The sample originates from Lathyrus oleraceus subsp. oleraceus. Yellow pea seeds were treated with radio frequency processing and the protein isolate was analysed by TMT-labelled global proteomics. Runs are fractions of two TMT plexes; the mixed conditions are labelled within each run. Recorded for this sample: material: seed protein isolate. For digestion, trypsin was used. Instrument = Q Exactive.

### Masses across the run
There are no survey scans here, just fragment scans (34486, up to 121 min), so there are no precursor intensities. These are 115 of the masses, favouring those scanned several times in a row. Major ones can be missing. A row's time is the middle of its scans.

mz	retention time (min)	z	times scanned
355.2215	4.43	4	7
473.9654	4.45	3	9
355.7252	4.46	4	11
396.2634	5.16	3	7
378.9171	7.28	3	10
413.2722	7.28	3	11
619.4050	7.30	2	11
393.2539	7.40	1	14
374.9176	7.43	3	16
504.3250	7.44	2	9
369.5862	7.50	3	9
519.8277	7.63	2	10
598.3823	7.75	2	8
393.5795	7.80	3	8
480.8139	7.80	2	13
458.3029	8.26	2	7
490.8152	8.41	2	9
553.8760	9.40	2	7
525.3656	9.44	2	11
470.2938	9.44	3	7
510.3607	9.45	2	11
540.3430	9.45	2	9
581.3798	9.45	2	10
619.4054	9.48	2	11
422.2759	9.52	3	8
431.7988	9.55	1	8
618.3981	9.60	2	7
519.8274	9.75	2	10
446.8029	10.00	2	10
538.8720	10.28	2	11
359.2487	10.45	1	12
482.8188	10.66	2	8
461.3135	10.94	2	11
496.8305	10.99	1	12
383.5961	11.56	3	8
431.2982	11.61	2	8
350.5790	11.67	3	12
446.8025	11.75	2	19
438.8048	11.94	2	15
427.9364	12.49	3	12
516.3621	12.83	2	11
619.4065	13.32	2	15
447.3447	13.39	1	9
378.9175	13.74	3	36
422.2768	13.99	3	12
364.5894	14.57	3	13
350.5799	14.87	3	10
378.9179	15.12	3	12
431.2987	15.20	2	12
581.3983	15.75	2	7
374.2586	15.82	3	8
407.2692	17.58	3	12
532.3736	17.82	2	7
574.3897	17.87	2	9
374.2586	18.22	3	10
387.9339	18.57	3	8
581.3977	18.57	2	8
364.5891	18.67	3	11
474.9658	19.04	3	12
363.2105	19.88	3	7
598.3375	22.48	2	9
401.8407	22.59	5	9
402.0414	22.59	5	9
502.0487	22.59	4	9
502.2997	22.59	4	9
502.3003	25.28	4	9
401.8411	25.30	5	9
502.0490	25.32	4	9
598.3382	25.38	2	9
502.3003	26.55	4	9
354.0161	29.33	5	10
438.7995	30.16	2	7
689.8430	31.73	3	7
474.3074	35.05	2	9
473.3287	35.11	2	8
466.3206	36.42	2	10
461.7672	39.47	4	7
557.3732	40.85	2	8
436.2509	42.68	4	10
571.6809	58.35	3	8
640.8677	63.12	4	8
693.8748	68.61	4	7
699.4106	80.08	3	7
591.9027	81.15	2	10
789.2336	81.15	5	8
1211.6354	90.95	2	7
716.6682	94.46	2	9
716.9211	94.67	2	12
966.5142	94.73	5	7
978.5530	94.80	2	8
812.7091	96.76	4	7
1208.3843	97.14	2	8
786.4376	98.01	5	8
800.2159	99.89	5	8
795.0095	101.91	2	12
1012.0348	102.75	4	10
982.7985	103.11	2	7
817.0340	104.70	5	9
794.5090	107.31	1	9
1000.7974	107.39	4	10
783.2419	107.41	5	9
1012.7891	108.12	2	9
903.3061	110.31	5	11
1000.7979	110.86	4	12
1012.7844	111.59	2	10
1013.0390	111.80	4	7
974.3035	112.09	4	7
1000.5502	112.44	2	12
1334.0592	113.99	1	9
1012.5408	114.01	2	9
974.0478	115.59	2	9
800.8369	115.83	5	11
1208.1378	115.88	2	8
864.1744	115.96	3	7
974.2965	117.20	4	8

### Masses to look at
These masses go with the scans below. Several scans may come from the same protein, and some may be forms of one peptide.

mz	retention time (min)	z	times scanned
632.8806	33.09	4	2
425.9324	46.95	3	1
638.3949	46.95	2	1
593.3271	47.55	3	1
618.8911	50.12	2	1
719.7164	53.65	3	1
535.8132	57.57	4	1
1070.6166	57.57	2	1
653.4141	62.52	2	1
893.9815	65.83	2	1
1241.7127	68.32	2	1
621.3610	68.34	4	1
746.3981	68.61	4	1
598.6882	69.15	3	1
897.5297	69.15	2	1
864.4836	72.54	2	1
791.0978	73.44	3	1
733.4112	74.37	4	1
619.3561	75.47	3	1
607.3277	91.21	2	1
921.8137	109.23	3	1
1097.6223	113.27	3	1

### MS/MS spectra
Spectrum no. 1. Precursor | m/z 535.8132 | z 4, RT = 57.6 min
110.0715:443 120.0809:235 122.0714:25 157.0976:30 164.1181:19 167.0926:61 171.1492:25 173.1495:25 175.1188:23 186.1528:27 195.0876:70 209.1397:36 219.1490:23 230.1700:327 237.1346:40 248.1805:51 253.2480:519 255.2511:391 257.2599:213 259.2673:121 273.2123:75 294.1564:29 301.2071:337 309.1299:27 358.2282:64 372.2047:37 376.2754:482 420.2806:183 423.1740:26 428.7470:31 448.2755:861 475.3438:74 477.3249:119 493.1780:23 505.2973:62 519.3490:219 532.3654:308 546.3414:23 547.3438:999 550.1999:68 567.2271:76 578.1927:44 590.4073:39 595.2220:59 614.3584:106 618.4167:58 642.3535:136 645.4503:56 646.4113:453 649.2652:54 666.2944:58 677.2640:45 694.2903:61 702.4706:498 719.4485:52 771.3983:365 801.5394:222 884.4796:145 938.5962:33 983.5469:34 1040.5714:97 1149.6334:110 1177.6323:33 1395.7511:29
Putative IDs:
* [+229.1629]-AFVVVGDNNGHVGLGVK[+229.1629] [99%]
Source protein: Small ribosomal subunit protein uS5 (KIW84_061277, A0A9D4W535)
Assignments: y1 = 376.28, y2 = 475.34, y3 = 532.37, y4 = 645.45, y5 = 702.47, y6 = 801.54, y7 = 938.60, y12 = 1395.75, b1 = 301.21, b2 = 448.28, b3 = 547.34, b4 = 646.41, a1 = 273.21, a2 = 420.28, a3 = 519.35, a4 = 618.42, int(VG) = 157.10, int(GH-CO) = 167.09, int(GH) = 195.09, int(HV-CO) = 209.14, int(HV) = 237.13, int(GHV) = 294.16, int(NGH) = 309.13, int(NNGH) = 423.17, imm. H = 110.07, imm. F = 120.08, intact tag = 230.17

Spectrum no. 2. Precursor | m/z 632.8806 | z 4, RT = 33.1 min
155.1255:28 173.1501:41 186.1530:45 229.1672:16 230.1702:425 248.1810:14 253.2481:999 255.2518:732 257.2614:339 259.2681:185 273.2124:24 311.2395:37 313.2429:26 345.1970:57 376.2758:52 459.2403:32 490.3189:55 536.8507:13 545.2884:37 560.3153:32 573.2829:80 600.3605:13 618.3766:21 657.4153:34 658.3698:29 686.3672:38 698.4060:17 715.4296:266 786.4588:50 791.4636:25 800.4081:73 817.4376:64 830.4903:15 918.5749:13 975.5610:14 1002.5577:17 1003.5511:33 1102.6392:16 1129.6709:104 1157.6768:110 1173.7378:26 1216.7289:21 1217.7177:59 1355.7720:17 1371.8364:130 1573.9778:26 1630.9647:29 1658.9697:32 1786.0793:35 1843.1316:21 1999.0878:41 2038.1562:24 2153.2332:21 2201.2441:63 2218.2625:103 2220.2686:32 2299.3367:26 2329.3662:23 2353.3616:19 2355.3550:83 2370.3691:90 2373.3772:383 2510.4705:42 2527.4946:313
Putative IDs:
* [+229.1629]-DNNLNK[+229.1629]PTTK[+229.1629]PQNK[+229.1629] [99%]
Source protein: DUF7733 domain-containing protein (KIW84_065345, A0A9D5AA18)
Assignments: y1 = 376.28, y2 = 490.32, y3 = 618.38, y4 = 715.43, y5²⁺ = 536.85, y6 = 1173.74, y8 = 1371.84, y10 = 1843.13, b1 = 345.20, b2 = 459.24, b3 = 573.28, b4 = 686.37, b5 = 800.41, b6 = 1157.68, b8 = 1355.77, b13 = 2153.23, y4-NH3 = 698.41, a3 = 545.29, a4 = 658.37, a6 = 1129.67, intact tag = 230.17

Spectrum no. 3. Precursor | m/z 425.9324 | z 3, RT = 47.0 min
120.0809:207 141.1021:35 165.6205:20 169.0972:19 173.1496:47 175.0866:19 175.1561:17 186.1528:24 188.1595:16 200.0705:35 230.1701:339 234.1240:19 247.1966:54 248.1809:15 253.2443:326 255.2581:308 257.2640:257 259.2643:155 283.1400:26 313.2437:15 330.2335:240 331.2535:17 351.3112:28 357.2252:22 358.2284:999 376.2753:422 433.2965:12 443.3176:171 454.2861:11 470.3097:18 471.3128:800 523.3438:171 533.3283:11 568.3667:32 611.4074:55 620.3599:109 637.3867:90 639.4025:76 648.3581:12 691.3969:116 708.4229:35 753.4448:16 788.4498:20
Putative IDs:
* [+229.1629]-QLPANFK[+229.1629] [99%]
Source protein: Histone H1 (P08283)
Assignments: y1 = 376.28, y2 = 523.34, y3 = 637.39, y4 = 708.42, b1 = 358.23, b2 = 471.31, b3 = 568.37, b4 = 639.40, b5 = 753.44, y3-NH3 = 620.36, y4-NH3 = 691.40, y5-NH3 = 788.45, b2-NH3 = 454.29, a1 = 330.23, a2 = 443.32, a4 = 611.41, int(PA-CO) = 141.10, int(PA) = 169.10, int(PAN) = 283.14, imm. F = 120.08, intact tag = 230.17

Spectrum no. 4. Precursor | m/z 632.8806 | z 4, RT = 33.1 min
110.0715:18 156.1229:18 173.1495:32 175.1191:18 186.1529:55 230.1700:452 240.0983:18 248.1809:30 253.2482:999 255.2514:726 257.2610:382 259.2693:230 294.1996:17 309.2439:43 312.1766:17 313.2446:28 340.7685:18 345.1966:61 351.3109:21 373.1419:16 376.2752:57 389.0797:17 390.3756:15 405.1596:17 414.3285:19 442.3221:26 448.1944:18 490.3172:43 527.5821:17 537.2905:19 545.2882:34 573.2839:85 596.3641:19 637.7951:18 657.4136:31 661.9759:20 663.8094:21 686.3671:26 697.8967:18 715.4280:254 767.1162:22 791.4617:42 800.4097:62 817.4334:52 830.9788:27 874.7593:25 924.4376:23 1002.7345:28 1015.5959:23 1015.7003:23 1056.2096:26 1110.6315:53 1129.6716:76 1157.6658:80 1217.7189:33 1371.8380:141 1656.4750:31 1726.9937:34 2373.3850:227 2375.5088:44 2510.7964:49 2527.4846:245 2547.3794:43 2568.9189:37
The same precursor as scan 2 and at about the same time. Shared peaks include that scan's b3, b4, b5, b6, y1, y2, y4 and y8.
Putative IDs:
* [+229.1629]-DNNLNK[+229.1629]PTTK[+229.1629]PQNK[+229.1629] [99%]
Source protein: DUF7733 domain-containing protein (KIW84_065345, A0A9D5AA18)
Assignments: y1 = 376.28, y2 = 490.32, y4 = 715.43, y8 = 1371.84, b1 = 345.20, b3 = 573.28, b4 = 686.37, b5 = 800.41, b6 = 1157.67, a3 = 545.29, a6 = 1129.67, intact tag = 230.17

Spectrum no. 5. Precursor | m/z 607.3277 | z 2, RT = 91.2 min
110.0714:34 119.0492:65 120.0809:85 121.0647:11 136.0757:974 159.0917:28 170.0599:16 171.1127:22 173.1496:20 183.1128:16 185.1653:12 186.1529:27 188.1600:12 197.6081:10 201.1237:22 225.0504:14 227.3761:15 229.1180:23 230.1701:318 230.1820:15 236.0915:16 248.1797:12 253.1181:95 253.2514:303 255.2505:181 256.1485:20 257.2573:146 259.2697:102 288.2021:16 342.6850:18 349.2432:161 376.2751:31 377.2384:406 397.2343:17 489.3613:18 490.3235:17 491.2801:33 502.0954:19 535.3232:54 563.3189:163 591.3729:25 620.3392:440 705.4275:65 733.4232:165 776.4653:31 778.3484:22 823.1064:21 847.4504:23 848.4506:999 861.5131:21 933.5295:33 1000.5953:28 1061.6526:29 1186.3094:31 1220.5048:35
Putative IDs:
* [+229.1629]-FWGIDLYA [99%]
Source protein: NADP-dependent D-sorbitol-6-phosphate dehydrogenase (KIW84_074173, A0A9D4VRL4)
Assignments: y2 = 253.12, b1 = 377.24, b2 = 563.32, b3 = 620.34, b4 = 733.42, b5 = 848.45, a1 = 349.24, a2 = 535.32, a4 = 705.43, int(GI) = 171.11, int(ID-CO) = 201.12, int(ID) = 229.12, imm. F = 120.08, imm. Y = 136.08, imm. W = 159.09, intact tag = 230.17

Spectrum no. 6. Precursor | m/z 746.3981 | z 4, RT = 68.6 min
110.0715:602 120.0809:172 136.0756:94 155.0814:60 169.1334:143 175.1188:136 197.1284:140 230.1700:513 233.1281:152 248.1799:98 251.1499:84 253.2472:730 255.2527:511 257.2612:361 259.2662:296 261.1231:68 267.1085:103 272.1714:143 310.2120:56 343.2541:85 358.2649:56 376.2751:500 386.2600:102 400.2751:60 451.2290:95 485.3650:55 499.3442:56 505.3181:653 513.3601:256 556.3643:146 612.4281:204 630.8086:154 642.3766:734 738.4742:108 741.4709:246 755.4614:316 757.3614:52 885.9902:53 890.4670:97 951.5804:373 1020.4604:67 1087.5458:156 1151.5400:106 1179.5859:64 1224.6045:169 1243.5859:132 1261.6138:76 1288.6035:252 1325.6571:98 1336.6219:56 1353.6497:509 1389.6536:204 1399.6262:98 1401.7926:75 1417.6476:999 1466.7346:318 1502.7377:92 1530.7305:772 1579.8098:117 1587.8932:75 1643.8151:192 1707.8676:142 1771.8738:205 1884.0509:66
Putative IDs:
* [+229.1629]-LGLVEC[+45.9877]M[+15.9949]NHELLQPYPVLHEK[+229.1629] [90%]
Source protein: ERBB-3 BINDING PROTEIN 1 (KIW84_056729, A0A9D4X406)
Assignments: y1 = 376.28, y2 = 505.32, y3 = 642.38, y4 = 755.46, y6 = 951.58, b1 = 343.25, b2 = 400.28, b3 = 513.36, b4 = 612.43, b5 = 741.47, b6 = 890.47, b8 = 1151.54, b9 = 1288.60, b10 = 1417.65, b11 = 1530.73, b12 = 1643.82, b13 = 1771.87, y1-H2O = 358.26, b8-CH4SO = 1087.55, b9-CH4SO = 1224.60, b10-CH4SO = 1353.65, b10-H2O = 1399.63, b11-CH4SO = 1466.73, b11-NH3²⁺ = 757.36, b12-CH4SO = 1579.81, b13-CH4SO = 1707.87, a3 = 485.37, a10 = 1389.65, a11 = 1502.74, int(PV-CO) = 169.13, int(PV) = 197.13, int(PY-CO) = 233.13, int(LH) = 251.15, int(PY) = 261.12, int(HE) = 267.11, int(PVL) = 310.21, imm. H = 110.07, imm. Y = 136.08, intact tag = 230.17

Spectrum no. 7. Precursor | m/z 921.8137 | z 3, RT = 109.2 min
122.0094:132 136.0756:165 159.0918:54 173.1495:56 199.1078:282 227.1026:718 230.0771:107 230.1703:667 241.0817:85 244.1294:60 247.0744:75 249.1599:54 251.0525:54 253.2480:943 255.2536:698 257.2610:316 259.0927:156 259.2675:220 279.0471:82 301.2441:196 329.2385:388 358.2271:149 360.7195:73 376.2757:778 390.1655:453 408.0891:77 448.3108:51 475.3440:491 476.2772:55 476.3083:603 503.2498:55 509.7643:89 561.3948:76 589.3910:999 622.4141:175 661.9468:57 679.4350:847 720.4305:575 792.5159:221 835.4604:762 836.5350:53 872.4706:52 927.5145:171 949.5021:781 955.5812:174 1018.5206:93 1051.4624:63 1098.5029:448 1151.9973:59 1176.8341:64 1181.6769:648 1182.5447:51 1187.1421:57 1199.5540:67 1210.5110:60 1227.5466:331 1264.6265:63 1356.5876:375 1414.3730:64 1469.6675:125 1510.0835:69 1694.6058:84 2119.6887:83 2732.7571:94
Putative IDs:
* [+229.1629]-VFIMDNC[+45.9877]EELIPEYLGFVK[+229.1629] [90%]
Source protein: Heat shock protein 83 (KIW84_033455, A0A9D4Y1D3)
Assignments: y1 = 376.28, y2 = 475.34, y3 = 622.41, y4 = 679.44, y5 = 792.52, y6 = 955.58, y8 = 1181.68, b1 = 329.24, b2 = 476.31, b3 = 589.39, b4 = 720.43, b5 = 835.46, b6 = 949.50, b7 = 1098.50, b8 = 1227.55, b9 = 1356.59, b10 = 1469.67, b8-NH3 = 1210.51, a1 = 301.24, a2 = 448.31, a3 = 561.39, a8 = 1199.55, int(PE-CO) = 199.11, int(PE) = 227.10, int(DN) = 230.08, int(EE-H2O) = 241.08, int(MD) = 247.07, int(C[+45.9877]E-CO) = 251.05, int(EE) = 259.09, int(C[+45.9877]E) = 279.05, int(PEY) = 390.17, int(C[+45.9877]EE) = 408.09, int(IPEY) = 503.25, imm. Y = 136.08, intact tag = 230.17

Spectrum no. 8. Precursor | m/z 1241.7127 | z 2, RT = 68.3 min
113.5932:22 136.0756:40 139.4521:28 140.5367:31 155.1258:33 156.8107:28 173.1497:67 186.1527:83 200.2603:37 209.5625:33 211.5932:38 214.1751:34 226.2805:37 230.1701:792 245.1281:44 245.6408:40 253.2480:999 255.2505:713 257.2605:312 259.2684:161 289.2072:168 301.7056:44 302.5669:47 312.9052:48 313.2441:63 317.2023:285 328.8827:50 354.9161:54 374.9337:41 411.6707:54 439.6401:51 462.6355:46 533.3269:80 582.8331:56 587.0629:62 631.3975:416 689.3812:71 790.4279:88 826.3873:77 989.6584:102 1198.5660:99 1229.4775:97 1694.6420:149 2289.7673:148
Putative IDs:
* [+229.1629]-SPFQEYTDLLAK[+229.1629]PTGK[+229.1629] [60%]
Source protein: Small ribosomal subunit protein uS5 (KIW84_061277, A0A9D4W535), if the peptide is right
Assignments: y4 = 631.40, b1 = 317.20, b4 = 689.38, a1 = 289.21, a3 = 533.33, imm. Y = 136.08, intact tag = 230.17

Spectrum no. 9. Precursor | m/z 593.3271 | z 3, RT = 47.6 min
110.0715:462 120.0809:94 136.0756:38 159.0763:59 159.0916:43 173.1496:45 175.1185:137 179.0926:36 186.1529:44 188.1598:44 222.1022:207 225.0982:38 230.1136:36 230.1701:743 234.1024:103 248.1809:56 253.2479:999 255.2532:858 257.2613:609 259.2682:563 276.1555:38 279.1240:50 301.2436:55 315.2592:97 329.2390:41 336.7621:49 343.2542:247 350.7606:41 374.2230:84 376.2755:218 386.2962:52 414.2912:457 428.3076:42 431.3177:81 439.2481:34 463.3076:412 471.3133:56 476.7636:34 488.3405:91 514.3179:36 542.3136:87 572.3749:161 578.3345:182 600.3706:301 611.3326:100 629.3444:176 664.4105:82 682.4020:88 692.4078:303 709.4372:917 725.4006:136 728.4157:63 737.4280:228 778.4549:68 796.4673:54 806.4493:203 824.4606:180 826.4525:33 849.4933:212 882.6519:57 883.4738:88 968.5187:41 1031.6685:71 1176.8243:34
Putative IDs:
* [+229.1629]-LAWHSAGTFDSK[+229.1629] [99%]
Source protein: L-ascorbate peroxidase, cytosolic (APX1, P48534)
Assignments: y1 = 376.28, y2 = 463.31, y3 = 578.33, y4 = 725.40, y5 = 826.45, y6 = 883.47, b1 = 343.25, b2 = 414.29, b3 = 600.37, b4 = 737.43, b5 = 824.46, b7²⁺ = 476.76, b5-H2O = 806.45, b6-H2O²⁺ = 439.25, a1 = 315.26, a2 = 386.30, a3 = 572.37, a4 = 709.44, a5 = 796.47, int(AGT) = 230.11, imm. H = 110.07, imm. F = 120.08, imm. W = 159.09, intact tag = 230.17

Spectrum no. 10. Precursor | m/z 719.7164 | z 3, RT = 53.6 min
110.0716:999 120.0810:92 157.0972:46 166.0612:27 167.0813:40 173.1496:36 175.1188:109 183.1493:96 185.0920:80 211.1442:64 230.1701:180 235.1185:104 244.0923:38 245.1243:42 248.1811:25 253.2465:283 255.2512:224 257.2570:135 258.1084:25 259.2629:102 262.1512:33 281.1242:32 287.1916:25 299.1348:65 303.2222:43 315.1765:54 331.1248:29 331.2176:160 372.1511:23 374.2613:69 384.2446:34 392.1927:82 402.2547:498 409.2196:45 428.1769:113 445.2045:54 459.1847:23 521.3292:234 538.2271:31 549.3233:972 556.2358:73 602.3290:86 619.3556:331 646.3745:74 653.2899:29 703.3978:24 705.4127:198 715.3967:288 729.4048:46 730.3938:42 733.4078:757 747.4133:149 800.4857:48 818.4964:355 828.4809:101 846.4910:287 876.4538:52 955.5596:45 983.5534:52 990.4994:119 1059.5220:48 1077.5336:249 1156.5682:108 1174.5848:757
Putative IDs:
* [+229.1629]-TAFPSLHPSNEQPIFSR [99%]
Source protein: DUF7733 domain-containing protein (KIW84_065345, A0A9D5AA18)
Assignments: y1 = 175.12, y2 = 262.15, y3 = 409.22, y5 = 619.36, y6 = 747.41, y7 = 876.45, y8 = 990.50, y9 = 1077.53, y10 = 1174.58, b1 = 331.22, b2 = 402.25, b3 = 549.32, b4 = 646.37, b5 = 733.41, b6 = 846.49, b7 = 983.55, y2-NH3 = 245.12, y3-NH3 = 392.19, y5-NH3 = 602.33, y6-H2O = 729.40, y6-NH3 = 730.39, y9-H2O = 1059.52, y10-H2O = 1156.57, b2-H2O = 384.24, b5-H2O = 715.40, b6-H2O = 828.48, a1 = 303.22, a2 = 374.26, a3 = 521.33, a5 = 705.41, a6 = 818.50, a7 = 955.56, int(PS-CO) = 157.10, int(PS-H2O) = 167.08, int(PI-CO) = 183.15, int(PS) = 185.09, int(PI) = 211.14, int(HP) = 235.12, int(NE) = 244.09, int(EQ) = 258.11, int(PSN-H2O) = 281.12, int(PSN) = 299.13, int(SNE) = 331.12, int(NEQ) = 372.15, int(PSNE) = 428.18, int(SNEQ) = 459.18, int(PSNEQ) = 556.24, int(PSNEQP) = 653.29, imm. H = 110.07, imm. F = 120.08, intact tag = 230.17

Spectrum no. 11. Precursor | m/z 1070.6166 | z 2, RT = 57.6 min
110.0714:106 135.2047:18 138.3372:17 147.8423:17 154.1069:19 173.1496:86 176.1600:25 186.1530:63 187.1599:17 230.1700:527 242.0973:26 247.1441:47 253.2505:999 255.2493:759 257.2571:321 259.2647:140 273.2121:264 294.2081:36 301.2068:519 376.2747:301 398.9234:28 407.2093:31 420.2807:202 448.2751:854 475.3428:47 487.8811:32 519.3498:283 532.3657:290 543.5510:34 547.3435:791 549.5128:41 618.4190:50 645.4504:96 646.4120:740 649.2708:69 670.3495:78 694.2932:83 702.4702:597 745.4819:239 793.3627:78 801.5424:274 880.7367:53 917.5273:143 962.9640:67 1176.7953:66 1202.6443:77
The same neutral mass as scan 1, in a different charge state and at about the same time. The peaks in common include scan 1's b3, b4, y1, y2, y3, y4, y5 and y6.
Putative IDs:
* [+229.1629]-AFVVVGDNNGHVGLGVK[+229.1629] [99%]
Source protein: Small ribosomal subunit protein uS5 (KIW84_061277, A0A9D4W535)
Assignments: y1 = 376.27, y2 = 475.34, y3 = 532.37, y4 = 645.45, y5 = 702.47, y6 = 801.54, b1 = 301.21, b2 = 448.28, b3 = 547.34, b4 = 646.41, b5 = 745.48, b7 = 917.53, b10 = 1202.64, b11²⁺ = 670.35, a1 = 273.21, a2 = 420.28, a3 = 519.35, a4 = 618.42, int(FV) = 247.14, imm. H = 110.07, intact tag = 230.17

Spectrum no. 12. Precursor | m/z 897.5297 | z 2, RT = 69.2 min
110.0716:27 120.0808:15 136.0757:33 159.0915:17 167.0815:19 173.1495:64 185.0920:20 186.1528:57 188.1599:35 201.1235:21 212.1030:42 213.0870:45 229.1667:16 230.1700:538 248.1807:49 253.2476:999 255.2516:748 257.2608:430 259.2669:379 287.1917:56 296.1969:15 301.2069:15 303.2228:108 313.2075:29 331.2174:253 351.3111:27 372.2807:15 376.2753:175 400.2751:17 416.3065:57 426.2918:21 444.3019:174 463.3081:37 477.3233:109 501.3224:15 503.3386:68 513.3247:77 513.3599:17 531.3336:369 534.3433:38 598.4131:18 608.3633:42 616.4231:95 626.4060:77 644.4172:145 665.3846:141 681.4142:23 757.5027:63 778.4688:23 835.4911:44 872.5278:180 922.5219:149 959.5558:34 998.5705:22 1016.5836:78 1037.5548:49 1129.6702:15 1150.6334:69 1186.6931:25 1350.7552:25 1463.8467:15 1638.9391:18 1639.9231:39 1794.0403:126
Putative IDs:
* [+229.1629]-TLSIIDSGIGMTK[+229.1629] [99%]
Source protein: Heat shock protein 83 (KIW84_033455, A0A9D4Y1D3)
Assignments: y1 = 376.28, y2 = 477.32, y3 = 608.36, y4 = 665.38, y5 = 778.47, y6 = 835.49, y7 = 922.52, y8 = 1037.55, y9 = 1150.63, y11 = 1350.76, b1 = 331.22, b2 = 444.30, b3 = 531.33, b4 = 644.42, b5 = 757.50, b6 = 872.53, b7 = 959.56, b8 = 1016.58, b9 = 1129.67, b10 = 1186.69, b2-H2O = 426.29, b3-H2O = 513.32, b4-H2O = 626.41, b8-H2O = 998.57, a1 = 303.22, a2 = 416.31, a3 = 503.34, a4 = 616.42, precursor = 1794.04, intact tag = 230.17

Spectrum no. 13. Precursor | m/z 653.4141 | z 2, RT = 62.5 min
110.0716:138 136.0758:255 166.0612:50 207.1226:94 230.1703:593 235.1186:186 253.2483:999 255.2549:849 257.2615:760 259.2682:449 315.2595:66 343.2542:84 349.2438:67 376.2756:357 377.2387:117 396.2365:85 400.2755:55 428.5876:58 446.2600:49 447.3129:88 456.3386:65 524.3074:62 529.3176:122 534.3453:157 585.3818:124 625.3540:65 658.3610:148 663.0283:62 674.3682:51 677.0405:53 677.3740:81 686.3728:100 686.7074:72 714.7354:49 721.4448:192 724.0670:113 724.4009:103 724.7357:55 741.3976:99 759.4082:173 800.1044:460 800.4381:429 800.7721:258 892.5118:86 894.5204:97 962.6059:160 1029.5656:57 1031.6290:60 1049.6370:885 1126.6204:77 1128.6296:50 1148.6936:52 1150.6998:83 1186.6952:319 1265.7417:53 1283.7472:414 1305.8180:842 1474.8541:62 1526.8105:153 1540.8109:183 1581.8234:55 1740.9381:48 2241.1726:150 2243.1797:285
Putative IDs:
* [+229.1629]-LLEPFTK[+229.1629] [85%]
Source protein: RRM domain-containing protein (KIW84_020694, A0A9D5B7N8)
Assignments: y1 = 376.28, y4 = 721.44, b1 = 343.25, b2 = 456.34, b3 = 585.38, a1 = 315.26, precursor = 1305.82, intact tag = 230.17

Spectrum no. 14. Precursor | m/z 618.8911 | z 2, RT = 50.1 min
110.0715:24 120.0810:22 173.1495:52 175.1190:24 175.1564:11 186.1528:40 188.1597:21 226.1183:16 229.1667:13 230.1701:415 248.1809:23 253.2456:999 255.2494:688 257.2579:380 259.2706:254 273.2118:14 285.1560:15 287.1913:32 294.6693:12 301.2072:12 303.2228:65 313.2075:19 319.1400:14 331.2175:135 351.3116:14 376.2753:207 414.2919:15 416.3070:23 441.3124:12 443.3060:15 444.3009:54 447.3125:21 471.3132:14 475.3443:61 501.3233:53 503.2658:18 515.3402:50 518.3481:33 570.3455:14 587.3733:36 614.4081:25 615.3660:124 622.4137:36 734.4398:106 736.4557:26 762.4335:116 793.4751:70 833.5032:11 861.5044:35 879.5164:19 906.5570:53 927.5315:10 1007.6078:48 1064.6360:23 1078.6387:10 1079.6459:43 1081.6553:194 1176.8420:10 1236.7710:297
Putative IDs:
* [+229.1629]-TLGNFVK[+229.1629] [99%]
Source protein: Small ribosomal subunit protein uS5 (KIW84_061277, A0A9D4W535)
Assignments: y1 = 376.28, y2 = 475.34, y3 = 622.41, y4 = 736.46, y5 = 793.48, y6 = 906.56, b1 = 331.22, b2 = 444.30, b3 = 501.32, b4 = 615.37, b5 = 762.43, b6 = 861.50, a1 = 303.22, a2 = 416.31, a4 = 587.37, a5 = 734.44, a6 = 833.50, precursor = 1236.77, int(LGN) = 285.16, int(GNF) = 319.14, imm. F = 120.08, intact tag = 230.17

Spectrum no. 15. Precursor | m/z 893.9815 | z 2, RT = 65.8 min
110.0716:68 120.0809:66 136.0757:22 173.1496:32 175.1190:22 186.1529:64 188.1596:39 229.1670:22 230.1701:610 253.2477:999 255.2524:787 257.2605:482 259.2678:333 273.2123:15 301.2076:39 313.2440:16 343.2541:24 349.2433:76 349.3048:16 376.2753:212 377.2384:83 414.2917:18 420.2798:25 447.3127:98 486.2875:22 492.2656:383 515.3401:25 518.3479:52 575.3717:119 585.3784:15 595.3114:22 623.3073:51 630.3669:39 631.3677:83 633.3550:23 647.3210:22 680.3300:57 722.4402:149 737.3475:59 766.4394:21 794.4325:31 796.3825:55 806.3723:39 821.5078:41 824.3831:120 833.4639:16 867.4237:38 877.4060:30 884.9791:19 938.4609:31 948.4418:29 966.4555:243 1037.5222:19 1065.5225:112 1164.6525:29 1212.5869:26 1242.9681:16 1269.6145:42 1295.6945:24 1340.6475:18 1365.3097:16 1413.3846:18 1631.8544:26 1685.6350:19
Putative IDs:
* [+229.1629]-FDMGGSAAVFGAAK[+229.1629] [99%]
Source protein: Cytosol aminopeptidase domain-containing protein (KIW84_040262, A0A9D4X719)
Assignments: y1 = 376.28, y2 = 447.31, y3 = 518.35, y4 = 575.37, y5 = 722.44, y6 = 821.51, y11 = 1164.65, y12 = 1295.69, b1 = 377.24, b2 = 492.27, b3 = 623.31, b4 = 680.33, b5 = 737.35, b6 = 824.38, b8 = 966.46, b9 = 1065.52, b10 = 1212.59, b11 = 1269.61, b12 = 1340.65, b6-H2O = 806.37, b7-H2O = 877.41, b8-H2O = 948.44, a1 = 349.24, a3 = 595.31, a6 = 796.38, a8 = 938.46, a9 = 1037.52, precursor-H2O²⁺ = 884.98, imm. F = 120.08, intact tag = 230.17

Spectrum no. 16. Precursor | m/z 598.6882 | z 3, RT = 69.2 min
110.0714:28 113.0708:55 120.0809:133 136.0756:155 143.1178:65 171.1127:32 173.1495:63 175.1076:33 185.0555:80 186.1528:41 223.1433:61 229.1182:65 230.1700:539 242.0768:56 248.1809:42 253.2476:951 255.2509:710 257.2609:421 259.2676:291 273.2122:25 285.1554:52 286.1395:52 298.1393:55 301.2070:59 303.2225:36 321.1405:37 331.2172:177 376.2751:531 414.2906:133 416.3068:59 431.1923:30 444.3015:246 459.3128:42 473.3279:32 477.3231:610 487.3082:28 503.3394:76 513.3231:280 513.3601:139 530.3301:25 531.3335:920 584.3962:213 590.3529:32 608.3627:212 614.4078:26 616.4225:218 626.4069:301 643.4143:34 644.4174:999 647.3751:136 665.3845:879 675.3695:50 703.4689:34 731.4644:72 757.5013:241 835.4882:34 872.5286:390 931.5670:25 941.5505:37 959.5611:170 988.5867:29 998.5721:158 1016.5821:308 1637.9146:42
Same neutral mass as scan 12, at another charge and at about the same time. Shared peaks include that scan's b6, b7, b8, y1, y2, y3, y4 and y6.
Putative IDs:
* [+229.1629]-TLSIIDSGIGMTK[+229.1629] [99%]
Source protein: Heat shock protein 83 (KIW84_033455, A0A9D4Y1D3)
Assignments: y1 = 376.28, y2 = 477.32, y3 = 608.36, y4 = 665.38, y6 = 835.49, b1 = 331.22, b2 = 444.30, b3 = 531.33, b4 = 644.42, b5 = 757.50, b6 = 872.53, b7 = 959.56, b8 = 1016.58, y2-H2O = 459.31, y3-H2O = 590.35, y4-H2O = 647.38, b3-H2O = 513.32, b4-H2O = 626.41, b7-H2O = 941.55, b8-H2O = 998.57, a1 = 303.22, a2 = 416.31, a3 = 503.34, a4 = 616.42, a7 = 931.57, a8 = 988.59, int(GI-CO) = 143.12, int(GI) = 171.11, int(ID) = 229.12, intact tag = 230.17

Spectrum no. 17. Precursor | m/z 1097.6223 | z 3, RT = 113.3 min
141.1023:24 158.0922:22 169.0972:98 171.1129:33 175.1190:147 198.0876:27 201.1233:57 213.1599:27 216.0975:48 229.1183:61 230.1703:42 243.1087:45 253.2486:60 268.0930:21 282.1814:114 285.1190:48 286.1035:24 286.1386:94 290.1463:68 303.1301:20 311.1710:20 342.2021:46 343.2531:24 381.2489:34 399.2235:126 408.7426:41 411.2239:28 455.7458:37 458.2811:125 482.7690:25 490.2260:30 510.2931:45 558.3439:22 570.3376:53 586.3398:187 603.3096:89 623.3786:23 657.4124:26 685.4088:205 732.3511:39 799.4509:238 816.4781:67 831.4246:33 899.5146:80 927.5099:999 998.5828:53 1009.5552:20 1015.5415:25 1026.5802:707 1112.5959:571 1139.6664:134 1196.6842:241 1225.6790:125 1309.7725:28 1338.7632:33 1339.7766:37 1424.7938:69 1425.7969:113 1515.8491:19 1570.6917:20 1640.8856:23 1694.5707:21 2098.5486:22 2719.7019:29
Putative IDs:
* [+229.1629]-LDQVNQVIGIDLLSQSLLPAIVELAEDR [99%]
Source protein: Phosphatase PP2A regulatory subunit A/Splicing factor 3B subunit 1-like HEAT repeat domain-containing protein (KIW84_066139, A0A9D4WGY5)
Assignments: y1 = 175.12, y2 = 290.15, y4 = 490.23, y5 = 603.31, y6 = 732.35, y7 = 831.42, y9 = 1015.54, y10 = 1112.60, y11 = 1225.68, y12 = 1338.76, y13 = 1425.80, y15 = 1640.89, b1 = 343.25, b2 = 458.28, b3 = 586.34, b4 = 685.41, b5 = 799.45, b6 = 927.51, b7 = 1026.58, b8 = 1139.67, b9 = 1196.68, b10 = 1309.77, b11 = 1424.79, y1-NH3 = 158.09, b7-NH3 = 1009.56, a3 = 558.34, a4 = 657.41, a6 = 899.51, a7 = 998.58, int(PA-CO) = 141.10, int(PA) = 169.10, int(IG) = 171.11, int(SQ-H2O) = 198.09, int(LS) = 201.12, int(VI) = 213.16, int(SQ) = 216.10, int(ID) = 229.12, int(NQ) = 243.11, int(LPA) = 282.18, int(SQS-H2O) = 285.12, int(GID) = 286.14, int(SQS) = 303.13, int(IDL) = 342.20, int(PAIV) = 381.25, int(IGID) = 399.22, int(PAIVE) = 510.29, int(PAIVEL) = 623.38, intact tag = 230.17, y12+i = 1339.78

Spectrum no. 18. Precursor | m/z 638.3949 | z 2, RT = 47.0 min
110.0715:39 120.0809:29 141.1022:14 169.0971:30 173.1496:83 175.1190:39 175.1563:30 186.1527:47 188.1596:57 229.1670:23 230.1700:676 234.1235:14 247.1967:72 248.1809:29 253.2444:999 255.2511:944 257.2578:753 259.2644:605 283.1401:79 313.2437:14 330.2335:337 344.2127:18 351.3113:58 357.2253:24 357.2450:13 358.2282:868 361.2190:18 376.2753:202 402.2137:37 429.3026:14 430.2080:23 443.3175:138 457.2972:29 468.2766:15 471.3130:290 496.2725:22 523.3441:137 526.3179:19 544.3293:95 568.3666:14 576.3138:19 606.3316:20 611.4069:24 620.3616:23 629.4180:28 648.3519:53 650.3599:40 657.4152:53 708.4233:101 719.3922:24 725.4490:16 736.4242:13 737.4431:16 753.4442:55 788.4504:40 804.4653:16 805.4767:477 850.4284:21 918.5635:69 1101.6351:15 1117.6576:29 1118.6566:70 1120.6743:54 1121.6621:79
The same neutral mass as scan 3, in a different charge state and at about the same time. The peaks in common include that scan's b1, b2, b3, b5, y1, y2 and y4.
Putative IDs:
* [+229.1629]-QLPANFK[+229.1629] [95%]
Source protein: Histone H1 (P08283)
Assignments: y1 = 376.28, y2 = 523.34, y4 = 708.42, y5 = 805.48, y6 = 918.56, b1 = 358.23, b2 = 471.31, b3 = 568.37, b5 = 753.44, y3-NH3 = 620.36, y5-NH3 = 788.45, b5-NH3 = 736.42, a1 = 330.23, a2 = 443.32, a5 = 725.45, int(PAN) = 283.14, int(PANF) = 430.21, imm. F = 120.08, intact tag = 230.17

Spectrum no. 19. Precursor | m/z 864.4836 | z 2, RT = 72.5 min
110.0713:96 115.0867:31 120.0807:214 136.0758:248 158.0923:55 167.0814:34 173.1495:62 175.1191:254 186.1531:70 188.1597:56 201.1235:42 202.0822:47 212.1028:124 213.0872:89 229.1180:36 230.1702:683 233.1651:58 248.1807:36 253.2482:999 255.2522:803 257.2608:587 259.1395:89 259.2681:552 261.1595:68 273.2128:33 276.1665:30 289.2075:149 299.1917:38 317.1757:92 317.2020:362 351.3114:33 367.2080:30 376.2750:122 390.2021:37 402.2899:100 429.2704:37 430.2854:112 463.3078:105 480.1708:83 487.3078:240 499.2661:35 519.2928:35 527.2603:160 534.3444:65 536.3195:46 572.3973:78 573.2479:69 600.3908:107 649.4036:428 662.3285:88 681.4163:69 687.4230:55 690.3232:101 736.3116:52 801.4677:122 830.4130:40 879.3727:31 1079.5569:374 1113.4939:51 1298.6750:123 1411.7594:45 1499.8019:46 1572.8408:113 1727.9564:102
Putative IDs:
* [+229.1629]-SIGISNYDIFLTR [99%]
Source protein: NADP-dependent D-sorbitol-6-phosphate dehydrogenase (KIW84_074173, A0A9D4VRL4)
Assignments: y1 = 175.12, y2 = 276.17, y4 = 536.32, y5 = 649.40, y11 = 1298.68, y12 = 1411.76, b1 = 317.20, b2 = 430.29, b3 = 487.31, b4 = 600.39, b5 = 687.42, b6 = 801.47, b8 = 1079.56, y1-NH3 = 158.09, y2-NH3 = 259.14, y4-NH3 = 519.29, a1 = 289.21, a2 = 402.29, a4 = 572.40, precursor = 1727.96, int(SNYD) = 480.17, imm. F = 120.08, imm. Y = 136.08, intact tag = 230.17

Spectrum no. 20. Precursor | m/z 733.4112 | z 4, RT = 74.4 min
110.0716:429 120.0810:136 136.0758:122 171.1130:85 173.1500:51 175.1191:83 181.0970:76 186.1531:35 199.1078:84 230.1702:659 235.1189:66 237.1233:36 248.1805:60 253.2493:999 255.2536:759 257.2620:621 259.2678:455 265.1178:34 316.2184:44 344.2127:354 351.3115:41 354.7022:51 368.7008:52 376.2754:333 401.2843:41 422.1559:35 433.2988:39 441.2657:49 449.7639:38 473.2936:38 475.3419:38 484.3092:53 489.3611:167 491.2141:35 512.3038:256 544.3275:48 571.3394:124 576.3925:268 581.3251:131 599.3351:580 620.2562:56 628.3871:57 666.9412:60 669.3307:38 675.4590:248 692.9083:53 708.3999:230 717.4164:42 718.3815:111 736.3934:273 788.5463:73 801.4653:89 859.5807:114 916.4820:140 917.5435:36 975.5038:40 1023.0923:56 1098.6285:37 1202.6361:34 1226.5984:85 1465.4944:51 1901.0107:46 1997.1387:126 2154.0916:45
Putative IDs:
* [+229.1629]-NPASHPTYEEMIK[+229.1629]DAIVSLK[+229.1629] [99%]
Source protein: Histone H1 (P08283)
Assignments: y1 = 376.28, y2 = 489.36, y3 = 576.39, y4 = 675.46, y5 = 788.55, y6 = 859.58, y12²⁺ = 917.54, y13 = 1997.14, b1 = 344.21, b2 = 441.27, b3 = 512.30, b4 = 599.34, b5 = 736.39, b5²⁺ = 368.70, b9 = 1226.60, b4-H2O = 581.33, b5-H2O = 718.38, b7-H2O = 916.48, a1 = 316.22, a3 = 484.31, a4 = 571.34, a5 = 708.40, int(PT-CO) = 171.11, int(PT-H2O) = 181.10, int(PT) = 199.11, int(HP) = 235.12, int(TY-CO) = 237.12, int(TY) = 265.12, int(YEE) = 422.16, int(K[+229.1629]D) = 473.29, int(PTYE) = 491.21, int(K[+229.1629]DA) = 544.33, int(PTYEE) = 620.26, int(MIK[+229.1629]D) = 717.42, imm. H = 110.07, imm. Y = 136.08, intact tag = 230.17

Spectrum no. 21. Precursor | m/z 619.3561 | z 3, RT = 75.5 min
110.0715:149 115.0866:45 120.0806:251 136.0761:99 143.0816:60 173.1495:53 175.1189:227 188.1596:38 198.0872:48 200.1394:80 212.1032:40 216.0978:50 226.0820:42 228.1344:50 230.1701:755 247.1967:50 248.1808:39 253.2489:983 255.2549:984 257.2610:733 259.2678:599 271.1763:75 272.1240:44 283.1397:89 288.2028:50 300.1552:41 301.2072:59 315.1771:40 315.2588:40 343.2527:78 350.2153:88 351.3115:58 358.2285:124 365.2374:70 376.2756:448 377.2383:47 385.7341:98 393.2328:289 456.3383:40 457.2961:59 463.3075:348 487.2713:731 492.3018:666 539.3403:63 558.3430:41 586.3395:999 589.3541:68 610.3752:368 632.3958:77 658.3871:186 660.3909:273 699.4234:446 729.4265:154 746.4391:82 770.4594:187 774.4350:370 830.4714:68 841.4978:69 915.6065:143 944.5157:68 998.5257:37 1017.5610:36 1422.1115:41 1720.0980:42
Putative IDs:
* [+229.1629]-AADVIAAANTAAEVALR [99%]
Source protein: ERBB-3 BINDING PROTEIN 1 (KIW84_056729, A0A9D4X406)
Assignments: y1 = 175.12, y2 = 288.20, y6 = 658.39, y7 = 729.43, y8 = 830.47, y9 = 944.52, b1 = 301.21, b3 = 487.27, b4 = 586.34, b5 = 699.42, b6 = 770.46, b7 = 841.50, y2-NH3 = 271.18, y10-NH3 = 998.53, a4 = 558.34, int(AAE) = 272.12, int(AEV) = 300.16, intact tag = 230.17
Likely co-fragmented peptide: [+229.1629]-YVPANLENIFSK[+229.1629] (3+, m/z 618.36): y1 = 376.28, y2 = 463.31, b2 = 492.30, b3 = 589.35, y3 = 610.38, b4 = 660.39, b5 = 774.44

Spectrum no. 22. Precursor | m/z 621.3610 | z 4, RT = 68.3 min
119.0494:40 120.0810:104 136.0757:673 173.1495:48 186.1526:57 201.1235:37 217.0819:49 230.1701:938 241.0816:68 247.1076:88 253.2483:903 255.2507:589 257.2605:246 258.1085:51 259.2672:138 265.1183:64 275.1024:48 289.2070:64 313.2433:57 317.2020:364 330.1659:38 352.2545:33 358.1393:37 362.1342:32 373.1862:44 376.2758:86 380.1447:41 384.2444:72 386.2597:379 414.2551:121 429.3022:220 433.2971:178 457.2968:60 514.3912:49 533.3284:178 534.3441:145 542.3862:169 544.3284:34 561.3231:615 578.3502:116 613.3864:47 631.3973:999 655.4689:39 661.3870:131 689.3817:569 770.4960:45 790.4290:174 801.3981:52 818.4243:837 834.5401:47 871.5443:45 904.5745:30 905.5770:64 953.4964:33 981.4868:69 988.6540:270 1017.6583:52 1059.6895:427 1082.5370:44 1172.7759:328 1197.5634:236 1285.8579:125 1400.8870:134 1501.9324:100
Putative IDs:
* [+229.1629]-SPFQEYTDLLAK[+229.1629]PTGK[+229.1629] [99%]
Source protein: Small ribosomal subunit protein uS5 (KIW84_061277, A0A9D4W535)
Assignments: y1 = 376.28, y2 = 433.30, y3 = 534.34, y4 = 631.40, y5 = 988.65, y6 = 1059.69, y7 = 1172.78, y8 = 1285.86, y9 = 1400.89, y10 = 1501.93, b1 = 317.20, b2 = 414.26, b3 = 561.32, b4 = 689.38, b5 = 818.42, b6 = 981.49, b7 = 1082.54, b8 = 1197.56, y4-H2O = 613.39, b5-NH3 = 801.40, a1 = 289.21, a2 = 386.26, a3 = 533.33, a4 = 661.39, a5 = 790.43, a6 = 953.50, int(TD) = 217.08, int(YT-H2O) = 247.11, int(QE) = 258.11, int(YT) = 265.12, int(TDL) = 330.17, int(YTD-H2O) = 362.13, int(PFQ) = 373.19, int(YTD) = 380.14, int(AK[+229.1629]) = 429.30, int(LAK[+229.1629]) = 542.39, int(LLAK[+229.1629]) = 655.47, imm. F = 120.08, imm. Y = 136.08, intact tag = 230.17

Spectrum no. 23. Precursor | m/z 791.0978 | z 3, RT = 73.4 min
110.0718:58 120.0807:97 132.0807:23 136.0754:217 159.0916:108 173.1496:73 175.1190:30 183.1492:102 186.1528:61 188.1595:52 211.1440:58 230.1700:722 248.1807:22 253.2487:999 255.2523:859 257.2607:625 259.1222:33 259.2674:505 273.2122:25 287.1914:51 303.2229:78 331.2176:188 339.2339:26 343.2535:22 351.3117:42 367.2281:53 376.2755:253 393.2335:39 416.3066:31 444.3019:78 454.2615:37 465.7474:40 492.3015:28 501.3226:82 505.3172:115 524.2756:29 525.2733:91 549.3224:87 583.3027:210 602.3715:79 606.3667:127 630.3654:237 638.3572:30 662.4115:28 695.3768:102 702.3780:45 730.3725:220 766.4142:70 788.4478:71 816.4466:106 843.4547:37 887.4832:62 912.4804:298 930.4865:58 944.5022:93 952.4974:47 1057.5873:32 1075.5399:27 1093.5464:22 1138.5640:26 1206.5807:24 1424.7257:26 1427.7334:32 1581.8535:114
Putative IDs:
* [+229.1629]-HSEFISYPIYLWTEK[+229.1629] [99%]
Source protein: Heat shock protein 83 (KIW84_033455, A0A9D4Y1D3)
Assignments: y1 = 376.28, y2 = 505.32, y3 = 606.37, b1 = 367.23, b2 = 454.26, b3 = 583.30, b4 = 730.37, b5 = 843.45, b6 = 930.49, b6²⁺ = 465.75, b7 = 1093.55, b6-H2O = 912.48, b7-H2O = 1075.54, a1 = 339.23, a4 = 702.38, imm. H = 110.07, imm. F = 120.08, imm. Y = 136.08, imm. W = 159.09, intact tag = 230.17

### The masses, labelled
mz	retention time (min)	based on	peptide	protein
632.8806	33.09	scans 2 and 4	[+229.1629]-DNNLNK[+229.1629]PTTK[+229.1629]PQNK[+229.1629]	DUF7733 domain-containing protein (A0A9D5AA18)
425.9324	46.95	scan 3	[+229.1629]-QLPANFK[+229.1629]	Histone H1 (P08283)
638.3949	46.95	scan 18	[+229.1629]-QLPANFK[+229.1629]	Histone H1 (P08283)
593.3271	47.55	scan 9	[+229.1629]-LAWHSAGTFDSK[+229.1629]	APX1
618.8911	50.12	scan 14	[+229.1629]-TLGNFVK[+229.1629]	Small ribosomal subunit protein uS5 (A0A9D4W535)
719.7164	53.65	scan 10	[+229.1629]-TAFPSLHPSNEQPIFSR	DUF7733 domain-containing protein (A0A9D5AA18)
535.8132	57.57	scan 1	[+229.1629]-AFVVVGDNNGHVGLGVK[+229.1629]	Small ribosomal subunit protein uS5 (A0A9D4W535)
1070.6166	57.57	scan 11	[+229.1629]-AFVVVGDNNGHVGLGVK[+229.1629]	Small ribosomal subunit protein uS5 (A0A9D4W535)
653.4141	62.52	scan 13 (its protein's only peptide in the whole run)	[+229.1629]-LLEPFTK[+229.1629]	RRM domain-containing protein (A0A9D5B7N8) (rests on one peptide)
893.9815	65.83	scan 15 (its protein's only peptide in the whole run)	[+229.1629]-FDMGGSAAVFGAAK[+229.1629]	Cytosol aminopeptidase domain-containing protein (A0A9D4X719) (rests on one peptide)
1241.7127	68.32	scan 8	[+229.1629]-SPFQEYTDLLAK[+229.1629]PTGK[+229.1629] (uncertain)	Small ribosomal subunit protein uS5 (A0A9D4W535), if the peptide is right
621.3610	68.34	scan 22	[+229.1629]-SPFQEYTDLLAK[+229.1629]PTGK[+229.1629]	Small ribosomal subunit protein uS5 (A0A9D4W535)
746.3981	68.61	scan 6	[+229.1629]-LGLVEC[+45.9877]M[+15.9949]NHELLQPYPVLHEK[+229.1629]	ERBB-3 BINDING PROTEIN 1 (A0A9D4X406)
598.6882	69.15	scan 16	[+229.1629]-TLSIIDSGIGMTK[+229.1629]	Heat shock protein 83 (A0A9D4Y1D3)
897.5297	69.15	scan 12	[+229.1629]-TLSIIDSGIGMTK[+229.1629]	Heat shock protein 83 (A0A9D4Y1D3)
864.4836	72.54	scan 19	[+229.1629]-SIGISNYDIFLTR	NADP-dependent D-sorbitol-6-phosphate dehydrogenase (A0A9D4VRL4)
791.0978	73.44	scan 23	[+229.1629]-HSEFISYPIYLWTEK[+229.1629]	Heat shock protein 83 (A0A9D4Y1D3)
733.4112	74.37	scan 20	[+229.1629]-NPASHPTYEEMIK[+229.1629]DAIVSLK[+229.1629]	Histone H1 (P08283)
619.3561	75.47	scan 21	[+229.1629]-AADVIAAANTAAEVALR	ERBB-3 BINDING PROTEIN 1 (A0A9D4X406)
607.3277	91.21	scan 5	[+229.1629]-FWGIDLYA	NADP-dependent D-sorbitol-6-phosphate dehydrogenase (A0A9D4VRL4)
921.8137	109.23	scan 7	[+229.1629]-VFIMDNC[+45.9877]EELIPEYLGFVK[+229.1629]	Heat shock protein 83 (A0A9D4Y1D3)
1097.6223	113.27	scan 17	[+229.1629]-LDQVNQVIGIDLLSQSLLPAIVELAEDR	Phosphatase PP2A regulatory subunit A/Splicing factor 3B subunit 1-like HEAT repeat domain-containing protein (A0A9D4WGY5)

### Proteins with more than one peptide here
- Scans 1, 11, 14 and 22: 3 peptides of Small ribosomal subunit protein uS5 (KIW84_061277, A0A9D4W535). These scans cover residues 113-129, 219-225 and 251-266 of its 277 residues. Scan 8 may belong here too.
- Scans 2, 4 and 10: 2 peptides of DUF7733 domain-containing protein (KIW84_065345, A0A9D5AA18). These scans cover residues 33-46 and 91-107 of its 251 residues.
- Scans 3, 18 and 20: 2 peptides of Histone H1 (P08283). These scans cover residues 58-77 and 97-103 of its 265 residues.
- Scans 5 and 19: 2 peptides of NADP-dependent D-sorbitol-6-phosphate dehydrogenase (KIW84_074173, A0A9D4VRL4). These scans cover residues 168-180 and 314-321 of its 321 residues.
- Scans 6 and 21: 2 peptides of ERBB-3 BINDING PROTEIN 1 (KIW84_056729, A0A9D4X406). These scans cover residues 137-153 and 287-307 of its 396 residues.
- Scans 7, 12, 16 and 23: 3 peptides of Heat shock protein 83 (KIW84_033455, A0A9D4Y1D3). These scans cover residues 75-87, 198-212 and 338-356 of its 698 residues.